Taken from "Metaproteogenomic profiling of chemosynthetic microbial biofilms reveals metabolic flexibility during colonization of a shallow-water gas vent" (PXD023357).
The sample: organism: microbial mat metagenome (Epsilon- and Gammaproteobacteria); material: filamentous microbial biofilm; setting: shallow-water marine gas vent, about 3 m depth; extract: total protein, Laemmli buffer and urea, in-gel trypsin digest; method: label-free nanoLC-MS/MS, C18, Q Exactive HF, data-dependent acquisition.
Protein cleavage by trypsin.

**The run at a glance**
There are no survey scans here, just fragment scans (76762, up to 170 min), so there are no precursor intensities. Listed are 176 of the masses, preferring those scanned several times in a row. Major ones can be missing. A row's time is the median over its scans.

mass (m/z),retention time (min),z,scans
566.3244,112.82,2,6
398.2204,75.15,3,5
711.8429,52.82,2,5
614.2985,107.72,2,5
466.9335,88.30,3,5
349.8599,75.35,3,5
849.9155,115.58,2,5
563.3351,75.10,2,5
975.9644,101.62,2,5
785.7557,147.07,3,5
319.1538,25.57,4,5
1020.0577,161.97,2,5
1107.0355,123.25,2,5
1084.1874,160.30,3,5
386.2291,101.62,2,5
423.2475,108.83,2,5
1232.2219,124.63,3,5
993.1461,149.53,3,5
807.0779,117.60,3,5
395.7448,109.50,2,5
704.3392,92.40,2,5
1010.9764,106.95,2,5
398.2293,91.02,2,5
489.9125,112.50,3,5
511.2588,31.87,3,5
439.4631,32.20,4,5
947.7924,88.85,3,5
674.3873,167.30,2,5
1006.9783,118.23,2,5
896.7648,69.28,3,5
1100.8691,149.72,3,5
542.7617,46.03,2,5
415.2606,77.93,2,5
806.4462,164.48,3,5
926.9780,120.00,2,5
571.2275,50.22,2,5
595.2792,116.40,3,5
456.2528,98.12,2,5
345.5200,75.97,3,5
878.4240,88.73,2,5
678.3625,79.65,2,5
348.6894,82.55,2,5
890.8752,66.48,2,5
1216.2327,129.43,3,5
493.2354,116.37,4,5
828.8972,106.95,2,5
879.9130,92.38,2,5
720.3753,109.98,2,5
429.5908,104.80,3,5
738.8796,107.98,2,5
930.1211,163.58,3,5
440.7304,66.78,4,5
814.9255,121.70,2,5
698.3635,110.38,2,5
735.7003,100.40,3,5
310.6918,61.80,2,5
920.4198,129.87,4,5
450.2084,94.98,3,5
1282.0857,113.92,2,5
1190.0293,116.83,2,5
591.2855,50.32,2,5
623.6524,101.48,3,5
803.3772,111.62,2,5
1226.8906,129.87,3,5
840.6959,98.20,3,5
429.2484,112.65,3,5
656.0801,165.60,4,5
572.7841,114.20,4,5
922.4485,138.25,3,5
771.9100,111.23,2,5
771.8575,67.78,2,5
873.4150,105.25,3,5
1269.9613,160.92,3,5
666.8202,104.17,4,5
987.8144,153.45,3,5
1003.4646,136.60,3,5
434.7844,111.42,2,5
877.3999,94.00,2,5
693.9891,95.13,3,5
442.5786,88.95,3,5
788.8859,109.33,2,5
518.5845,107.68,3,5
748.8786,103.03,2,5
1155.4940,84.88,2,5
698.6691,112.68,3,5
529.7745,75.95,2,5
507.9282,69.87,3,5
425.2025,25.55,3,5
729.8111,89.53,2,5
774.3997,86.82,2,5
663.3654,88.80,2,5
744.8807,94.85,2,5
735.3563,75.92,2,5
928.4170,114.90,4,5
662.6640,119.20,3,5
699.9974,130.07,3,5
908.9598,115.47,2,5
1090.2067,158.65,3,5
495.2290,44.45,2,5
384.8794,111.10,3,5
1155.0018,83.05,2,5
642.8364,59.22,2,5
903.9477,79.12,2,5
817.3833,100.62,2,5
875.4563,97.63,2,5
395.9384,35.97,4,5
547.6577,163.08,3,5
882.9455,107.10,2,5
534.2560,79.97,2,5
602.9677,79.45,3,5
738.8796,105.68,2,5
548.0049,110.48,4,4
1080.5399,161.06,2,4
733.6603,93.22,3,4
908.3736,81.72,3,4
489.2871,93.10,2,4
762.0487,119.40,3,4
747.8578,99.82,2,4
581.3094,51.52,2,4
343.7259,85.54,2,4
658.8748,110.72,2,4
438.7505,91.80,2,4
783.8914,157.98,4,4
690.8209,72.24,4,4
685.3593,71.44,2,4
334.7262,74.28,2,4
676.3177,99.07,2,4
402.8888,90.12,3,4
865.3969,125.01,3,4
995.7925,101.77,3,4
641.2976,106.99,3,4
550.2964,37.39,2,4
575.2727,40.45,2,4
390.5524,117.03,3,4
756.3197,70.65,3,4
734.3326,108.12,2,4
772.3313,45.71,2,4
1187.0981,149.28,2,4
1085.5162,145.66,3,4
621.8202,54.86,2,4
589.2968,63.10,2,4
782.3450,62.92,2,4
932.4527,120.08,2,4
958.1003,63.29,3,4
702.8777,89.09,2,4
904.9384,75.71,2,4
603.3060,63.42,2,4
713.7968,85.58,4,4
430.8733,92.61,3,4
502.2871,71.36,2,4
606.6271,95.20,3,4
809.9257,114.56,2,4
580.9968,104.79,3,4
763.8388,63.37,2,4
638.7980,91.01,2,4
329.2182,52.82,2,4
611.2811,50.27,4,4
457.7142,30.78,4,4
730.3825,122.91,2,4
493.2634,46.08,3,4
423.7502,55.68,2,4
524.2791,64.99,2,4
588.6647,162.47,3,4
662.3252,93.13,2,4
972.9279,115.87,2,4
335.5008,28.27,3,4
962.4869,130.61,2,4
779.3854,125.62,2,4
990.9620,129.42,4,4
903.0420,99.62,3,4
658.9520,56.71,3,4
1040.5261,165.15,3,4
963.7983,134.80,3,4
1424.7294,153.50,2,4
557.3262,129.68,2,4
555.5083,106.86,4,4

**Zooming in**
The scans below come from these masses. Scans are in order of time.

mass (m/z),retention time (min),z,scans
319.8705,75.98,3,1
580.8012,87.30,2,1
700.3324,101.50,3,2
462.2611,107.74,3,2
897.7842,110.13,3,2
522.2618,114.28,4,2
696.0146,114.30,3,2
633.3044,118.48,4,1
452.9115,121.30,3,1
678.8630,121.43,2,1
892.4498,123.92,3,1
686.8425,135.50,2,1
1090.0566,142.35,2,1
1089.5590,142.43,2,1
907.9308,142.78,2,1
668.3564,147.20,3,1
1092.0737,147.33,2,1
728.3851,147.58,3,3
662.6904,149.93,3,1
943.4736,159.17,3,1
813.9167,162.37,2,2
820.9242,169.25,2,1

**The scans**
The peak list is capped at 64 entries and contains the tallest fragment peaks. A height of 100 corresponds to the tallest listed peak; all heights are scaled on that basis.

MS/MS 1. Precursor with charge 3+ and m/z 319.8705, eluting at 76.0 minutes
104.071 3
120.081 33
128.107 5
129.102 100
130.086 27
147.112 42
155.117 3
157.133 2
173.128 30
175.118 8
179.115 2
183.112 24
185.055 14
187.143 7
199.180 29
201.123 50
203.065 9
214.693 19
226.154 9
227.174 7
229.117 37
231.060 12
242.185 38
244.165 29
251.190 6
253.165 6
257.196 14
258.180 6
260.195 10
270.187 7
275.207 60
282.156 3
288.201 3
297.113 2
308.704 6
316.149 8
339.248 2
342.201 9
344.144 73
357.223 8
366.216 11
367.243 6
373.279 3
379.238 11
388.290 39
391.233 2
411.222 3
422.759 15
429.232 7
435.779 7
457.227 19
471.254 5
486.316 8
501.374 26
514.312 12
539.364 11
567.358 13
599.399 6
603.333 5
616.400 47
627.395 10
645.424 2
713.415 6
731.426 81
Match: ILDDIIKK, probability 0.99
Ions assigned: y1-H2O at 129.102 | y6 at 731.426 | int LDD at 344.144 | y2 at 275.207 | y5 at 616.400 | y1 at 147.112 | y3 at 388.290 | a2 at 199.180 | y1-NH3 at 130.086 | y4 at 501.374 | b4 at 457.227 | y7^2 at 422.759 | y2-H2O at 257.196 | y6^2 at 366.216 | b3 at 342.201 | a4 at 429.232 | b2 at 227.174 | y6-H2O at 713.415 | y4^2 at 251.190 | y5^2 at 308.704 | y2-NH3 at 258.180

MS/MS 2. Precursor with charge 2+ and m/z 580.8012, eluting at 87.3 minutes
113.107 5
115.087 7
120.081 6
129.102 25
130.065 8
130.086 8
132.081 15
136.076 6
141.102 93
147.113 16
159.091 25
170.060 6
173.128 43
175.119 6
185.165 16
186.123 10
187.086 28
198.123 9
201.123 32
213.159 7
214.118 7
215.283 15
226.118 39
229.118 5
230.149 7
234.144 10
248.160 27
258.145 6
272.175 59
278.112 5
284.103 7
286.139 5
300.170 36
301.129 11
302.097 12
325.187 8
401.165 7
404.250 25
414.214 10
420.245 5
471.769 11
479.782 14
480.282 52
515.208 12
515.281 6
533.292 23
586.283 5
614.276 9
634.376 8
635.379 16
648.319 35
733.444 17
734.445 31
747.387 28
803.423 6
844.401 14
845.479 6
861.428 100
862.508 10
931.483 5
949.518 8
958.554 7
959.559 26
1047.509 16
Match: LWNVDEGVTK, probability 0.99
Ions assigned: y8 at 861.428 | a2 at 272.175 | b2 at 300.170 | y6 at 648.319 | y7 at 747.387 | y2 at 248.160 | y1-H2O at 129.102 | imm. W at 159.091 | y4 at 404.250 | y5 at 533.292 | y1 at 147.113 | y9 at 1047.509 | y8-NH3 at 844.401 | int DEG at 302.097 | b3 at 414.214 | y1-NH3 at 130.086 | int VDEG at 401.165 | y2-H2O at 230.149 | y5-H2O^2 at 258.145 | y5-H2O at 515.281 | int EGV at 286.139

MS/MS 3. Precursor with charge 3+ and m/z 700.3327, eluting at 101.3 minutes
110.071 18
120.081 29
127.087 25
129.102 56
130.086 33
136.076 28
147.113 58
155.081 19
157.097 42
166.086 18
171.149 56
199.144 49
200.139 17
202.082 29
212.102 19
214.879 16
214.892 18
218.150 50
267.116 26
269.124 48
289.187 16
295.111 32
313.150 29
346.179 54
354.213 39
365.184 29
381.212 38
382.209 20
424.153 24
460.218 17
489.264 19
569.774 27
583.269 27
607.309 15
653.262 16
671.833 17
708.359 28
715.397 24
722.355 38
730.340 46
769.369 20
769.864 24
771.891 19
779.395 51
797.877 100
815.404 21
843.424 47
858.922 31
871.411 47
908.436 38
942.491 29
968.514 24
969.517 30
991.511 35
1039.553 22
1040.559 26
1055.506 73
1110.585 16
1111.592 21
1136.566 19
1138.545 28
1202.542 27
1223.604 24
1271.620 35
Match: VGSNFGGEQSGHVIFSDYAK, probability 0.99
Ions assigned: y15^2 at 797.877 | y1 at 147.113 | a2 at 129.102 | y2 at 218.150 | y7 at 843.424 | y16^2 at 871.411 | y6 at 730.340 | b2 at 157.097 | y3 at 381.212 | y1-NH3 at 130.086 | y8 at 942.491 | imm. F at 120.081 | imm. Y at 136.076 | y5 at 583.269 | y11 at 1223.604 | y14^2 13C at 769.864 | y14^2 at 769.369 | y10 at 1136.566 | imm. H at 110.071 | y2-H2O at 200.139

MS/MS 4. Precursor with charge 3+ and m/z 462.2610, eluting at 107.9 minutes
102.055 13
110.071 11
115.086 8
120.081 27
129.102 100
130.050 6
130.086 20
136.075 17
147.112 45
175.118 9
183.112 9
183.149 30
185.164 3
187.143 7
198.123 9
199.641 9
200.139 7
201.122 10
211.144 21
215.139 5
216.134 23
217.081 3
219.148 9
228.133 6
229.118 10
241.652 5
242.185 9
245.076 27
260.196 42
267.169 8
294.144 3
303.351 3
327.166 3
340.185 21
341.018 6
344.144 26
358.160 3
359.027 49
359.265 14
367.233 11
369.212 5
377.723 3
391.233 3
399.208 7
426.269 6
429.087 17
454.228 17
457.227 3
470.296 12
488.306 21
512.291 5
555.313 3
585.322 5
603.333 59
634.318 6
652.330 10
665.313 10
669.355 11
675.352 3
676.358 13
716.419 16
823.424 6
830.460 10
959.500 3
Match: SKPLENLDEVLK, probability 0.99
Ions assigned: y1-H2O at 129.102 | y5 at 603.333 | y1 at 147.112 | y2 at 260.196 | int DEV at 344.144 | b2 at 216.134 | y4 at 488.306 | int PLE at 340.185 | y1-NH3 at 130.086 | int PLEN at 454.228 | y6 at 716.419 | y3 at 359.265 | imm. E at 102.055 | y4-H2O at 470.296 | b6 at 669.355 | y7 at 830.460 | b6-NH3 at 652.330 | b2-H2O at 198.123 | y2-H2O at 242.185 | b4 at 426.269 | y10^2 at 585.322 | int LDE at 358.160 | y8 at 959.500 | b5 at 555.313 | int LDEV at 457.227

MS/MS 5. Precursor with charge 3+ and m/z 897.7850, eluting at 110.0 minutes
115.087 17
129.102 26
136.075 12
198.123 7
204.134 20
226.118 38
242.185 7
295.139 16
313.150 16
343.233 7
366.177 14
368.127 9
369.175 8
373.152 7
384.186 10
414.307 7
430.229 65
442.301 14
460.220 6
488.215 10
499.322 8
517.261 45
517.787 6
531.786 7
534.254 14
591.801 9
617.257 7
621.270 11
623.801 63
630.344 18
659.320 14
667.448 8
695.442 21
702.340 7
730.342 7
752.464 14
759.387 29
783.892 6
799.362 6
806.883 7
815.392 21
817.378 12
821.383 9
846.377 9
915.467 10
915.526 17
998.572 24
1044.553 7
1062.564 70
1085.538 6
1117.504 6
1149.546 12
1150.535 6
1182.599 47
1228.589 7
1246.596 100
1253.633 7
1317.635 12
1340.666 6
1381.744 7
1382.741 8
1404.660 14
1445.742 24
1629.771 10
Match: KITVGPVGYM(ox)PQSAPSM(ox)GVELSPEGK, probability 0.99
Ions assigned: y12 at 1246.596 | b10 at 1062.564 | y4 at 430.229 | y12^2 at 623.801 | y12-CH4SO at 1182.599 | y5 at 517.261 | int PQ at 226.118 | y7 at 759.387 | y1-H2O at 129.102 | b14 at 1445.742 | y16^2 at 815.392 | b7 at 695.442 | y2 at 204.134 | y6 at 630.344 | b9 at 915.526 | int PQS-H2O at 295.139 | int PQS at 313.150 | y14 at 1404.660 | y13^2 at 659.320 | b4 at 442.301 | b8 at 752.464 | imm. Y at 136.075 | y13 at 1317.635 | y11 at 1149.546 | y16 at 1629.771 | int PSM(ox)GV at 488.215 | int PQSA at 384.186 | y12-CH4SO^2 at 591.801 | int GYM(ox) at 368.127 | b14-CH4SO 13C at 1382.741 | b5 at 499.322 | a7 at 667.448 | b14-CH4SO at 1381.744 | b2 at 242.185 | int PQ-CO at 198.123 | b10^2 at 531.786 | y13-CH4SO at 1253.633 | y16-NH3^2 at 806.883 | y12-H2O at 1228.589 | a4 at 414.307 | int PSM(ox)GVE at 617.257 | b3 at 343.233 | int M(ox)PQ at 373.152 | b10-H2O at 1044.553 | y11-CH4SO at 1085.538 | y14-CH4SO at 1340.666

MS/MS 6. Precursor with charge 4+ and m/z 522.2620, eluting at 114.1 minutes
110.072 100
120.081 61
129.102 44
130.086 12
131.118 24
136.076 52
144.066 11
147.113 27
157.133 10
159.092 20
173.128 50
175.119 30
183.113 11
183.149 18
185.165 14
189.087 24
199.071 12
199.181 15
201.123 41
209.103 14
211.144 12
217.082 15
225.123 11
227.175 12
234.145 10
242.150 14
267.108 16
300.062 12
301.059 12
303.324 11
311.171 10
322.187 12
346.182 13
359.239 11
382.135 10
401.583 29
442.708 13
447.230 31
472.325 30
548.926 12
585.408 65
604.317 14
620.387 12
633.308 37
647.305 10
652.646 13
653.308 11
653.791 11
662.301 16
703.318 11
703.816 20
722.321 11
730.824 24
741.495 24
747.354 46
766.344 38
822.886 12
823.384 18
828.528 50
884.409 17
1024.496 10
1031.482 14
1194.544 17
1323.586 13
Match: IQSIIAHEYFHNWTGNR, probability 0.99
Ions assigned: imm. H at 110.072 | imm. F at 120.081 | imm. Y at 136.076 | int SI-CO at 173.128 | y6 at 747.354 | int SI at 201.123 | y12^2 at 766.344 | y5 at 633.308 | y4 at 447.230 | y1 at 175.119 | y11^2 at 730.824 | imm. W at 159.092 | y13^2 13C at 823.384 | y9 at 1194.544 | y7 at 884.409 | int HE at 267.108 | y10^2 at 662.301 | int II-CO at 199.181 | b2 at 242.150 | int AH at 209.103 | y8 at 1031.482 | y10 at 1323.586 | y3 at 346.182 | y7^2 at 442.708 | y13^2 at 822.886 | int II at 227.175 | int IAH at 322.187 | y13^3 at 548.926 | b2-NH3 at 225.123 | int SI-H2O at 183.113 | b3-H2O at 311.171

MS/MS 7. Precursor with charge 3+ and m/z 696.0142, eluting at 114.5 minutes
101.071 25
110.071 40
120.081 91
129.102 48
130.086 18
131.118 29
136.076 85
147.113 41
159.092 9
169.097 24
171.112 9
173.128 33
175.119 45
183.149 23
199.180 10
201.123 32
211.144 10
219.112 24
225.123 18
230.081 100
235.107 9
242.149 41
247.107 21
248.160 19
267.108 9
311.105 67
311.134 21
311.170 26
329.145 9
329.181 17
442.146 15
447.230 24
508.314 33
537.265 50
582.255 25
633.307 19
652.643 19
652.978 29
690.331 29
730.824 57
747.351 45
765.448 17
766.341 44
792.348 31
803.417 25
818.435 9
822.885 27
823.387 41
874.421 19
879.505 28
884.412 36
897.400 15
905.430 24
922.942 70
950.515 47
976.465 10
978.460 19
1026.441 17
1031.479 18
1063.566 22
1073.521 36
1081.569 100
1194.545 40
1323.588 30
The same neutral mass as scan 6, in a different charge state and at about the same time. The peaks in common include scan 6's y6, y7, y8, y9, y10, y11^2, y12^2 and y13^2.
Match: IQSIIAHEYFHNWTGNR, probability 0.99
Ions assigned: imm. F at 120.081 | imm. Y at 136.076 | y15^2 at 922.942 | y11^2 at 730.824 | y6 at 747.351 | y1 at 175.119 | y12^2 at 766.341 | b2 at 242.149 | y13^2 13C at 823.387 | imm. H at 110.071 | y9 at 1194.545 | y7 at 884.412 | int SI-CO at 173.128 | int SI at 201.123 | y10 at 1323.588 | precursor-NH3^3 at 690.331 | y13^2 at 822.885 | b3-H2O at 311.170 | imm. Q at 101.071 | y4 at 447.230 | y5 at 633.307 | y16-NH3^2 at 978.460 | y8 at 1031.479 | b2-NH3 at 225.123 | b3 at 329.181 | int HE at 267.108 | imm. W at 159.092
Probably co-isolated: YM(ox)MANSGIFLTK/2 at m/z 696.34, with y1 at 147.113 | y2 at 248.160 | b2 at 311.105 | b3 at 442.146 | y4 at 508.314 | y7 at 765.448 | y10 at 1081.569

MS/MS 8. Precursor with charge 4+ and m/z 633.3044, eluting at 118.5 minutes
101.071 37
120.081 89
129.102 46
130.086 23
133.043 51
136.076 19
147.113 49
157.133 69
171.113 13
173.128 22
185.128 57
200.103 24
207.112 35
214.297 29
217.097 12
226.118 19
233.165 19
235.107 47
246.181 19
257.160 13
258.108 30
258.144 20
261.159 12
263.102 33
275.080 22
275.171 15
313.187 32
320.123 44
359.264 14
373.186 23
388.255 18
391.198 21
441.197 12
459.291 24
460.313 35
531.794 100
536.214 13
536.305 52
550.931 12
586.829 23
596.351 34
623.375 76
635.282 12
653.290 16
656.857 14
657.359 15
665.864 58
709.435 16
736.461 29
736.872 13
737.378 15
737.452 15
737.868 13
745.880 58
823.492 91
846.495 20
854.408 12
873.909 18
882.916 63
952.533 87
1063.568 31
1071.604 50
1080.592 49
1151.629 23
Match: FDGVSFLGGC(cam)C(cam)GTTPQHIHALQK, probability 0.99
Ions assigned: imm. F at 120.081 | int AL-CO at 157.133 | y16^2 at 882.916 | y12^2 at 665.864 | y13^2 at 745.880 | int AL at 185.128 | y9^2 at 536.305 | imm. C(cam) at 133.043 | y9 at 1071.604 | y1 at 147.113 | a2 at 235.107 | y1-H2O at 129.102 | b3 at 320.123 | imm. Q at 101.071 | y5 at 596.351 | b2 at 263.102 | int ALQ at 313.187 | y4 at 459.291 | y1-NH3 at 130.086 | y10^2 at 586.829 | int GGC(cam) at 275.080 | int GVSF at 391.198 | y2-NH3 at 258.144 | y7 at 846.495 | int PQ at 226.118 | int FL-CO at 233.165 | y3 at 388.255 | y16-H2O^2 at 873.909 | b6 at 653.290 | y6 at 709.435 | y12-H2O^2 13C at 657.359 | y13-H2O^2 13C at 737.378 | y2 at 275.171 | y12-H2O^2 at 656.857 | y2-H2O at 257.160 | int LG at 171.113 | y13-H2O^2 at 736.872 | y14^3 at 550.931 | int FL at 261.159 | y15^2 at 854.408 | b6-H2O at 635.282

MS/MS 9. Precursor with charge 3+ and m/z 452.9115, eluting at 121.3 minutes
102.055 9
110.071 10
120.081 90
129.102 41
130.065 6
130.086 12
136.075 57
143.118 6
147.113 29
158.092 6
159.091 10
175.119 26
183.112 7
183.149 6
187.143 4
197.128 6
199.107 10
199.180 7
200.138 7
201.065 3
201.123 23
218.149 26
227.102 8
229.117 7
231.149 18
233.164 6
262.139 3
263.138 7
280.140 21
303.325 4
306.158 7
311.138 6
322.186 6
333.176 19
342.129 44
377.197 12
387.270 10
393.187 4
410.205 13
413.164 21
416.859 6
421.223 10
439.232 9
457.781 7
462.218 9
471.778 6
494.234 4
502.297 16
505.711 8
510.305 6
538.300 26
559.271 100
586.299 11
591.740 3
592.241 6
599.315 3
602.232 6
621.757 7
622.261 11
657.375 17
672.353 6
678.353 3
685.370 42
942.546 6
Match: KFYVFLPEDAK, probability 0.99
Ions assigned: y5 at 559.271 | imm. F at 120.081 | imm. Y at 136.075 | int PED at 342.129 | b5 at 685.370 | y1-H2O at 129.102 | y1 at 147.113 | b4 at 538.300 | y2 at 218.149 | y2-NH3 at 201.123 | int PEDA at 413.164 | y5^2 at 280.140 | y3 at 333.176 | a5 at 657.375 | int FYV at 410.205 | y1-NH3 at 130.086 | b3-H2O at 421.223 | int PE-CO at 199.107 | y4 at 462.218 | imm. E at 102.055 | b3 at 439.232 | int PE at 227.102 | int YV at 263.138 | y2-H2O at 200.138 | y6 at 672.353 | a4 at 510.305 | int FY at 311.138

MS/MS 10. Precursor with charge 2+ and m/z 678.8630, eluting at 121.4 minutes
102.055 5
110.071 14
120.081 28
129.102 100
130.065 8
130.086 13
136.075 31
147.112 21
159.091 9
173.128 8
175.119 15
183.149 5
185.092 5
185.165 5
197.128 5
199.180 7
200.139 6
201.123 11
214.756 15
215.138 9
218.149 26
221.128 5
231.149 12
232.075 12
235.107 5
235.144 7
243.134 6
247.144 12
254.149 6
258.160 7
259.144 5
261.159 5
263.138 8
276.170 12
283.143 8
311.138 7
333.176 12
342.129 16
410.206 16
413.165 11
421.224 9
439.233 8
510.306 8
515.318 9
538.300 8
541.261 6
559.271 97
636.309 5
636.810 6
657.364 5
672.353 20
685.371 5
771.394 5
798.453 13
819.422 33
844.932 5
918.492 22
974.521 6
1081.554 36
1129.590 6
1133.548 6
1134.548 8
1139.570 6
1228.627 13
The same neutral mass as scan 9, at another charge and at about the same time. Shared peaks include scan 9's b3, b4, b5, y1, y2, y3, y5 and y6.
Match: KFYVFLPEDAK, probability 0.99
Ions assigned: y1-H2O at 129.102 | y5 at 559.271 | y9 at 1081.554 | y7 at 819.422 | imm. Y at 136.075 | imm. F at 120.081 | y2 at 218.149 | y8 at 918.492 | y1 at 147.112 | y6 at 672.353 | int FYV at 410.206 | int PED at 342.129 | b6 at 798.453 | y1-NH3 at 130.086 | y10 at 1228.627 | y3 at 333.176 | int VF at 247.144 | b2 at 276.170 | int PEDA at 413.165 | y2-NH3 at 201.123 | b3-H2O at 421.224 | int FY-CO at 283.143 | b3 at 439.233 | a4 at 510.306 | int YV at 263.138 | b4 at 538.300 | int FY at 311.138 | b2-H2O at 258.160 | int YV-CO at 235.144 | b9 at 1139.570 | y2-H2O at 200.139 | y5-H2O at 541.261 | b2-NH3 at 259.144 | b5 at 685.371 | int FL at 261.159 | imm. E at 102.055

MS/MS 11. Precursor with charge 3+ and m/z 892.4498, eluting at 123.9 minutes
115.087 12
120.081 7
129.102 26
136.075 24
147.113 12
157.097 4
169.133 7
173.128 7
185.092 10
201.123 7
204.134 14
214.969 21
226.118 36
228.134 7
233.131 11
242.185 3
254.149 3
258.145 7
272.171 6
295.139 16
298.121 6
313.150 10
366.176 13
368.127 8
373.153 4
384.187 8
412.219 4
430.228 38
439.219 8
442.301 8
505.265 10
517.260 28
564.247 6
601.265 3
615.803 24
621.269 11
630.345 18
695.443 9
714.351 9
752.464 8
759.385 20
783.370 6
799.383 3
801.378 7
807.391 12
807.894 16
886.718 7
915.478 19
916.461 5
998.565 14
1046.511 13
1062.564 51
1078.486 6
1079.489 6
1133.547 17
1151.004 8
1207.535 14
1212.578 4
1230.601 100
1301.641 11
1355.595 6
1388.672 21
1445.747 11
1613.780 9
Against scan 5, this peptide measures about 16.01 Da lighter. The peaks in common include scan 5's b8, b10, b14, y2, y4, y5, y6 and y7. Shifted by that mass, divided by the ion's charge: scan 5's y11 to 1133.547, y12 to 1230.601, y12^2 to 615.803, y13 to 1301.641, y14 to 1388.672.
Match: KITVGPVGYM(ox)PQSAPSMGVELSPEGK, probability 0.99
Ions assigned: y12 at 1230.601 | b10 at 1062.564 | y4 at 430.228 | int PQ at 226.118 | y5 at 517.260 | y1-H2O at 129.102 | y12^2 at 615.803 | imm. Y at 136.075 | y14 at 1388.672 | y7 at 759.385 | y9 at 915.478 | y6 at 630.345 | y11 at 1133.547 | y16^2 13C at 807.894 | int PQS-H2O at 295.139 | y2 at 204.134 | b10-CH4SO at 998.565 | y10 at 1046.511 | y16^2 at 807.391 | y1 at 147.113 | b14 at 1445.747 | y13 at 1301.641 | int PQS at 313.150 | int PS at 185.092 | y16 at 1613.780 | b7 at 695.443 | int PQSA at 384.187 | b8 at 752.464 | b4 at 442.301 | int GYM(ox) at 368.127 | int TV at 201.123 | int TVG at 258.145 | int TV-CO at 173.128 | int PVGYM(ox) at 564.247 | int M(ox)PQ at 373.153 | y4-H2O at 412.219 | int VG at 157.097 | int PSMGVE at 601.265 | b2 at 242.185 | int VGP at 254.149

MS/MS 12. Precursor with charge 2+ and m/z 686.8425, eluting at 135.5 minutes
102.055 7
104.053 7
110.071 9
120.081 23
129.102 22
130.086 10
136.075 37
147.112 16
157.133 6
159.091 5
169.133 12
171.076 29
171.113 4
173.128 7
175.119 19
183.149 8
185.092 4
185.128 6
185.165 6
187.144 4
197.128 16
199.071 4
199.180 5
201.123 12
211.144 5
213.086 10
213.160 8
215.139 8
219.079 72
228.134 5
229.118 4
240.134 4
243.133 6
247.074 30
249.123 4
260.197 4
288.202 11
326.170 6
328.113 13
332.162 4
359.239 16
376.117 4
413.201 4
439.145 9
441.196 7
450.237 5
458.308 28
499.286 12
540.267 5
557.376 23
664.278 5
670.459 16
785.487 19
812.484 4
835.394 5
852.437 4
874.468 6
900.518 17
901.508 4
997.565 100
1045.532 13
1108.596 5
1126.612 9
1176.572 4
Match: DMEPDDLVVALR, probability 0.99
Ions assigned: y9 at 997.565 | a2 at 219.079 | b2 at 247.074 | y4 at 458.308 | y5 at 557.376 | y7 at 785.487 | y1 at 175.119 | y8 at 900.518 | y3 at 359.239 | y6 at 670.459 | int PDD at 328.113 | y9^2 at 499.286 | int DL-CO at 201.123 | y2 at 288.202 | int PD at 213.086 | y10 at 1126.612 | int LV at 213.160 | imm. M at 104.053 | imm. E at 102.055 | int PDDL at 441.196 | int AL at 185.128 | int LV-CO at 185.165 | int AL-CO at 157.133 | y10-H2O at 1108.596 | int PDDLV at 540.267 | b3 at 376.117 | int DL at 229.118 | int PD-CO at 185.092 | int VA at 171.113

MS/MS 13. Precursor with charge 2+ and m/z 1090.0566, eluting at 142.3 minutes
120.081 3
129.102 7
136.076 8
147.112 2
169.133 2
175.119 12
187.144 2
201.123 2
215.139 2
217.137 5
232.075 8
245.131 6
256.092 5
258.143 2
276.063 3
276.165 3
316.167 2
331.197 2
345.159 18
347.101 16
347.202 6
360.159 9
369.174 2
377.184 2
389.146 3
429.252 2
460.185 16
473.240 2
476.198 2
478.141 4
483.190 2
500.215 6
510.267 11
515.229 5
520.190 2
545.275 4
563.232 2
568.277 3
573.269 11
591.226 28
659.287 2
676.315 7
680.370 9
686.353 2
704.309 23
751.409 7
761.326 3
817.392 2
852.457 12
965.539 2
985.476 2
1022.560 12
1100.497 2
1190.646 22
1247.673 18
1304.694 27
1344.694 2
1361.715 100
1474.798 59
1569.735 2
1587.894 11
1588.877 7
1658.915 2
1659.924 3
Match: MLDC(cam)AIIGGGPAGLTAGLYATR via the M+1 peak, probability 0.99
Ions assigned: y15 at 1361.715 | y16 at 1474.798 | b5 at 591.226 | y14 at 1304.694 | b6 at 704.309 | y12 at 1190.646 | int C(cam)AI at 345.159 | y13 at 1247.673 | int DC(cam)A at 347.101 | int LDC(cam)A at 460.185 | y8 at 852.457 | y1 at 175.119 | y10 at 1022.560 | y4 at 510.267 | y17 at 1587.894 | y6 at 680.370 | b3 at 360.159 | imm. Y at 136.076 | int C(cam)A at 232.075 | a6 at 676.315 | y7 at 751.409 | b2 at 245.131 | y3 at 347.202 | a2 at 217.137 | int LDC(cam) at 389.146 | y2 at 276.165 | y18 13C at 1659.924 | int DC(cam) at 276.063 | b4 at 520.190 | y18 at 1658.915 | y9 at 965.539 | a5 at 563.232 | b7 at 817.392 | int LT at 215.139 | y15-NH3 at 1344.694 | int LT-CO at 187.144

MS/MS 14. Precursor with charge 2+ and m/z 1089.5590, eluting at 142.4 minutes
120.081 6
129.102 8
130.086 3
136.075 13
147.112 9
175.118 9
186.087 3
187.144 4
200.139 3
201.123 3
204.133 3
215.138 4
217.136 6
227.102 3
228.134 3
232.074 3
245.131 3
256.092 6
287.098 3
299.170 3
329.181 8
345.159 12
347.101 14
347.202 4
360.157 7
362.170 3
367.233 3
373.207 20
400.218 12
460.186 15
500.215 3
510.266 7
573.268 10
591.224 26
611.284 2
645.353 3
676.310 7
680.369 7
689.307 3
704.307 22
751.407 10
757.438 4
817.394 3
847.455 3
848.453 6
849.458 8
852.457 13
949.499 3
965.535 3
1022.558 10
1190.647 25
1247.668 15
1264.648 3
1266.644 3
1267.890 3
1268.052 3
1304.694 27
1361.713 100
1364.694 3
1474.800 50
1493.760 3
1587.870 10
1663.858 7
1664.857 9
Match: MLDC(cam)AIIGGGPAGLTAGLYATR, probability 0.99
Ions assigned: y15 at 1361.713 | y16 at 1474.800 | y14 at 1304.694 | b5 at 591.224 | y12 at 1190.647 | b6 at 704.307 | int LDC(cam)A at 460.186 | y13 at 1247.668 | int DC(cam)A at 347.101 | imm. Y at 136.075 | y8 at 852.457 | int C(cam)AI at 345.159 | y17 at 1587.870 | y10 at 1022.558 | y7 at 751.407 | y1 at 175.118 | y4 at 510.266 | b3 at 360.157 | a6 at 676.310 | y6 at 680.369 | a2 at 217.136 | int LT at 215.138 | y3 at 347.202 | int LT-CO at 187.144 | int C(cam)A at 232.074 | b2 at 245.131 | int IGG at 228.134 | y9 at 965.535 | b7 at 817.394

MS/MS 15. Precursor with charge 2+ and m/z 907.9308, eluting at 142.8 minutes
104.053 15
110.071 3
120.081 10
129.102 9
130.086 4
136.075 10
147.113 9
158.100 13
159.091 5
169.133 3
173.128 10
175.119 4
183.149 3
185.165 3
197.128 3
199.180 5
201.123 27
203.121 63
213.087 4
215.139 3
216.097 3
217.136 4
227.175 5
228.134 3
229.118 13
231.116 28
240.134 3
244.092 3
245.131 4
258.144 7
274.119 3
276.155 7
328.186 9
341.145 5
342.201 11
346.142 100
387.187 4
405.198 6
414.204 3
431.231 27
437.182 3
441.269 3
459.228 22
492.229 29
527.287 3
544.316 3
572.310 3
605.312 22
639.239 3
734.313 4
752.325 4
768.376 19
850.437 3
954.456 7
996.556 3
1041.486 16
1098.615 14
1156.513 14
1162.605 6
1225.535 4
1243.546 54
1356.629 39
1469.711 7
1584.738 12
Match: MVEVLSDSWYLSEEK, probability 0.99
Ions assigned: a2 at 203.121 | y10 at 1243.546 | y11 at 1356.629 | y4 at 492.229 | b2 at 231.116 | int LS at 201.123 | a4 at 431.231 | b4 at 459.228 | y5 at 605.312 | y6 at 768.376 | y8 at 1041.486 | imm. M at 104.053 | y9 at 1156.513 | int VE at 229.118 | y13 at 1584.738 | int EVL at 342.201 | imm. Y at 136.075 | int LS-CO at 173.128 | y1-H2O at 129.102 | y1 at 147.113 | int VEV at 328.186 | y2-H2O at 258.144 | y2 at 276.155 | y7 at 954.456 | y3 at 405.198 | imm. W at 159.091 | y3-H2O at 387.187 | y1-NH3 at 130.086 | y10-H2O at 1225.535 | int VEVL at 441.269 | b5 at 572.310 | int SW at 274.119 | int SWY at 437.182 | a5 at 544.316

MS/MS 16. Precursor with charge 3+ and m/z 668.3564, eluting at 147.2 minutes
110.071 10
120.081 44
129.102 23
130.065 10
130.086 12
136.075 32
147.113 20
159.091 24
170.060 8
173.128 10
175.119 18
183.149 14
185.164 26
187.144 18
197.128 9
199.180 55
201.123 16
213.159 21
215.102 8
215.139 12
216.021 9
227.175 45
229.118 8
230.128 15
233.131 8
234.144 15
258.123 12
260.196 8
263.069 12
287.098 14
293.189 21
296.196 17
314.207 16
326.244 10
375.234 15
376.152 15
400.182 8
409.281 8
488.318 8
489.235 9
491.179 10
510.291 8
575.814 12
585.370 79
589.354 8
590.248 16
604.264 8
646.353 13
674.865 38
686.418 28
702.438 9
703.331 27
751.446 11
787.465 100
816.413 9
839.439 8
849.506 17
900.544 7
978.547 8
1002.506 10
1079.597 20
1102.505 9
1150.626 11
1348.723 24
Match: VDIDM(ox)IIGNDITTPISIR via the M+1 peak, probability 0.99
Ions assigned: y7 at 787.465 | y5 at 585.370 | y6 at 686.418 | b6 at 703.331 | y5^2 at 293.189 | y1 at 175.119 | int ISI-H2O at 296.196 | int ISI at 314.207 | b5 at 590.248 | int IDM(ox) at 376.152 | y3 at 375.234 | int GND at 287.098 | int DIDM(ox) at 491.179 | int IDM(ox)I at 489.235 | b10 at 1102.505 | b7 at 816.413 | b2 at 215.102 | int IGND at 400.182 | y4 at 488.318 | y8 at 900.544

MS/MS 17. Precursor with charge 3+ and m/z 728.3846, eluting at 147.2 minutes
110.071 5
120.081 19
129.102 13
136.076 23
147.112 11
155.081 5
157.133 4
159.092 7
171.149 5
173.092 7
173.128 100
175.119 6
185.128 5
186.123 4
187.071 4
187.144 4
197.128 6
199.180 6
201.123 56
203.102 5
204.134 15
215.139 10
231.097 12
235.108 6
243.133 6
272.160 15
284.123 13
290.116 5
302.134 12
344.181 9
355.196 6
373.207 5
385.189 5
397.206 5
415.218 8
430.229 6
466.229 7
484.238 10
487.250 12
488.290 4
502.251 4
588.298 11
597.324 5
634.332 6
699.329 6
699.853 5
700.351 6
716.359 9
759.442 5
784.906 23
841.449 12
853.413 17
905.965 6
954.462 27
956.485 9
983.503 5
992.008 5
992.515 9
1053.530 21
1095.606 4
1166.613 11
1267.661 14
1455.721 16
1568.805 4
Match: LSREILGM(ox)TLVTHQTGPEGK, probability 0.99
Ions assigned: a2 at 173.128 | b2 at 201.123 | y9 at 954.462 | y10 at 1053.530 | y8 at 853.413 | y2 at 204.134 | y12 at 1267.661 | y1-H2O at 129.102 | int GPE at 284.123 | y5 at 487.250 | y1 at 147.112 | y11 at 1166.613 | y6 at 588.298 | int TL at 215.139 | y7 at 716.359 | int EI at 243.133 | y7-NH3 at 699.329 | y12^2 at 634.332 | int TL-H2O at 197.128 | y4 at 430.229 | int GP at 155.081 | y18-NH3^2 at 983.503 | imm. H at 110.071 | int TL-CO at 187.144 | int EG at 187.071 | y2-H2O at 186.123

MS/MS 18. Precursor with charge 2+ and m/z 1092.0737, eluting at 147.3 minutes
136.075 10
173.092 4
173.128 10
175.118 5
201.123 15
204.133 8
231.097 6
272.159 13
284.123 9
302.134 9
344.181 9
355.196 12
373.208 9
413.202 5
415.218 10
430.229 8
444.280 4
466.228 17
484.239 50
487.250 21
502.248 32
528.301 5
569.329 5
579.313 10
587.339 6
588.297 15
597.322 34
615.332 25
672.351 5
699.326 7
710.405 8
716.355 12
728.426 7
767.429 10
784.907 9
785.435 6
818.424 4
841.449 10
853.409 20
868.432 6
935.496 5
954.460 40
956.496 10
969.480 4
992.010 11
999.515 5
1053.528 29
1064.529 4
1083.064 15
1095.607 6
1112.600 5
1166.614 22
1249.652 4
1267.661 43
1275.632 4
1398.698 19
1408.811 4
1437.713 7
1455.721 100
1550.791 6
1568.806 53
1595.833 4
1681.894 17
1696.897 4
The same neutral mass as scan 17, at another charge and at about the same time. Shared peaks include that scan's y5, y6, y7, y8, y9, y10, y11 and y12.
Match: LSREILGM(ox)TLVTHQTGPEGK, probability 0.99
Ions assigned: y12 at 1267.661 | y9 at 954.460 | y10 at 1053.528 | y11 at 1166.614 | y5 at 487.250 | y8 at 853.409 | b2 at 201.123 | y6 at 588.297 | precursor-H2O^2 at 1083.064 | y7 at 716.355 | y18^2 at 992.010 | a2 at 173.128 | int GPE at 284.123 | y2 at 204.133 | y4 at 430.229 | y7-NH3 at 699.326 | b10-H2O at 1112.600 | y4-NH3 at 413.202 | b15 at 1696.897 | y12-H2O at 1249.652

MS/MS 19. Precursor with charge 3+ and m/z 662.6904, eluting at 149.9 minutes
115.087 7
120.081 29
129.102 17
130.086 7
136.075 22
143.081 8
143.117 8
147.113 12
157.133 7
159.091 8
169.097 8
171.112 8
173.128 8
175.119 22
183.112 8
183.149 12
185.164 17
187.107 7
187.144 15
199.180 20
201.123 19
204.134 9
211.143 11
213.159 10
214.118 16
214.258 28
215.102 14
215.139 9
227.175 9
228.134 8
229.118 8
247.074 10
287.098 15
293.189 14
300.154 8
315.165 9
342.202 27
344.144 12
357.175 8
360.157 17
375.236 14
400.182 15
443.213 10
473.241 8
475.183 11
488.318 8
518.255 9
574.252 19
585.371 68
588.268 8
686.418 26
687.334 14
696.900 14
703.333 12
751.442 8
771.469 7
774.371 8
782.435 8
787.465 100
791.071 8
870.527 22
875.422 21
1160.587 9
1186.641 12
Match: VDIDMIIGNDITTPISIR, probability 0.99
Ions assigned: y7 at 787.465 | y5 at 585.371 | y6 at 686.418 | y1 at 175.119 | b5 at 574.252 | int IDM at 360.157 | int IGND at 400.182 | int GND at 287.098 | b2 at 215.102 | b6 at 687.334 | y5^2 at 293.189 | y3 at 375.236 | y11 at 1186.641 | int DID at 344.144 | int DIDM at 475.183 | b4 at 443.213 | y4 at 488.318 | int TTP at 300.154 | int IDMI at 473.241 | a2 at 187.107

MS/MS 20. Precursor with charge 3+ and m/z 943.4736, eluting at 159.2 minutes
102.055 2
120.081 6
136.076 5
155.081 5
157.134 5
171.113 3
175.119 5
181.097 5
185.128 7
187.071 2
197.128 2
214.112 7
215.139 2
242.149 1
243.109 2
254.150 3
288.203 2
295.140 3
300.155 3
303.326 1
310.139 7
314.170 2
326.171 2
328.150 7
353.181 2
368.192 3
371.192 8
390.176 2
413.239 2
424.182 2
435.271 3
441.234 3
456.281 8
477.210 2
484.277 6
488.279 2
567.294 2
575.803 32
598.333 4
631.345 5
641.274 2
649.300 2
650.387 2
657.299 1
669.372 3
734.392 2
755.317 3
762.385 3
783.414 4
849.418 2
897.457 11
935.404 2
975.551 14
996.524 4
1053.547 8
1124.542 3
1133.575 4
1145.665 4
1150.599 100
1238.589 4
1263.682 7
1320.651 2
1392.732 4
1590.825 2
Match: ALEGIFMSFQNPTEIPGVNNAYFLR, probability 0.99
Ions assigned: y10 at 1150.599 | y10^2 at 575.803 | y7 at 897.457 | y9 at 1053.547 | b4 at 371.192 | a5 at 456.281 | int PTE at 328.150 | b2 at 185.128 | y11 at 1263.682 | int PTE-H2O at 310.139 | b5 at 484.277 | imm. F at 120.081 | a2 at 157.134 | int PG at 155.081 | y1 at 175.119 | b6 at 631.345 | imm. Y at 136.076 | y10-NH3 at 1133.575 | b11 at 1238.589 | y4 at 598.333 | y12 at 1392.732 | y6 at 783.414 | y8 at 996.524 | int GI at 171.113 | y3 at 435.271 | int PGV at 254.150 | y5 at 669.372 | b10 at 1124.542 | b7 at 762.385 | int LEG at 300.155 | int PTEI at 441.234 | int PGVN at 368.192 | y14 at 1590.825 | b8 at 849.418 | b3 at 314.170 | int SFQN at 477.210 | int EG at 187.071 | b4-H2O at 353.181 | int LEGI at 413.239 | y2 at 288.203 | y10-NH3^2 at 567.294 | int QN at 243.109 | int FQN at 390.176 | imm. E at 102.055 | a7 at 734.392

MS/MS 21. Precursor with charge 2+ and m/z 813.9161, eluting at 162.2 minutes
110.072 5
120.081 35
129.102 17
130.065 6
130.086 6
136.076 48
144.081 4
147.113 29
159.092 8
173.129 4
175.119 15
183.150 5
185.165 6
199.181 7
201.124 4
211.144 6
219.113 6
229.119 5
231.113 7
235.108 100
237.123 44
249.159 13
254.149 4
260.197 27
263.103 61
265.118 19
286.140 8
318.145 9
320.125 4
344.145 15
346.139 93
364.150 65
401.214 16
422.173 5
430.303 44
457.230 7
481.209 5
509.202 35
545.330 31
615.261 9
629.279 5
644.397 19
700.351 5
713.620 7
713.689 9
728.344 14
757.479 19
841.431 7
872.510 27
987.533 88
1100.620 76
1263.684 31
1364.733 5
Match: no reliable match

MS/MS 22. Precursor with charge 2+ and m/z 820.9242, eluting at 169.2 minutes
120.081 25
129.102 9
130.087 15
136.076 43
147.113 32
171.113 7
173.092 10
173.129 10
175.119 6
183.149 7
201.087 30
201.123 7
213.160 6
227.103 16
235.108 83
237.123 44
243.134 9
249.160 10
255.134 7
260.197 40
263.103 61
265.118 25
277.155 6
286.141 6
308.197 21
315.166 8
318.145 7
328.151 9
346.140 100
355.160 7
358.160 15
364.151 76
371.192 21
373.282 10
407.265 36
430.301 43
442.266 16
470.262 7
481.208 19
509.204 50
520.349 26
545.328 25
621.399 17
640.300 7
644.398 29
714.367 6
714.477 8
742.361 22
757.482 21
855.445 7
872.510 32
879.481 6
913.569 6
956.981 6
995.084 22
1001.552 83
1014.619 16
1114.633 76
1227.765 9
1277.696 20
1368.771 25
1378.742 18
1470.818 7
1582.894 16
Match: no reliable match

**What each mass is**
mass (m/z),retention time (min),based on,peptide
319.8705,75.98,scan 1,ILDDIIKK
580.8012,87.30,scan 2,LWNVDEGVTK
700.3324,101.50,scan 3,VGSNFGGEQSGHVIFSDYAK
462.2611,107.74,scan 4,SKPLENLDEVLK
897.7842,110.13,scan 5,KITVGPVGYM(ox)PQSAPSM(ox)GVELSPEGK
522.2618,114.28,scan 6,IQSIIAHEYFHNWTGNR
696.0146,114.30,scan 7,IQSIIAHEYFHNWTGNR
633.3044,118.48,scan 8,FDGVSFLGGC(cam)C(cam)GTTPQHIHALQK
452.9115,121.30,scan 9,KFYVFLPEDAK
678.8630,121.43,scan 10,KFYVFLPEDAK
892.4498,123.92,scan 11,KITVGPVGYM(ox)PQSAPSMGVELSPEGK
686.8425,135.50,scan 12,DMEPDDLVVALR
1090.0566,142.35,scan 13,MLDC(cam)AIIGGGPAGLTAGLYATR via the M+1 peak
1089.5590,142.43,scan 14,MLDC(cam)AIIGGGPAGLTAGLYATR
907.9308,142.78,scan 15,MVEVLSDSWYLSEEK
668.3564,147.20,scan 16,VDIDM(ox)IIGNDITTPISIR via the M+1 peak
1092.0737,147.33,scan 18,LSREILGM(ox)TLVTHQTGPEGK
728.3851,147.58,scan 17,LSREILGM(ox)TLVTHQTGPEGK
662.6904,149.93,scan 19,VDIDMIIGNDITTPISIR
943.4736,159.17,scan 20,ALEGIFMSFQNPTEIPGVNNAYFLR
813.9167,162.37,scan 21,unlabelled
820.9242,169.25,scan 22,unlabelled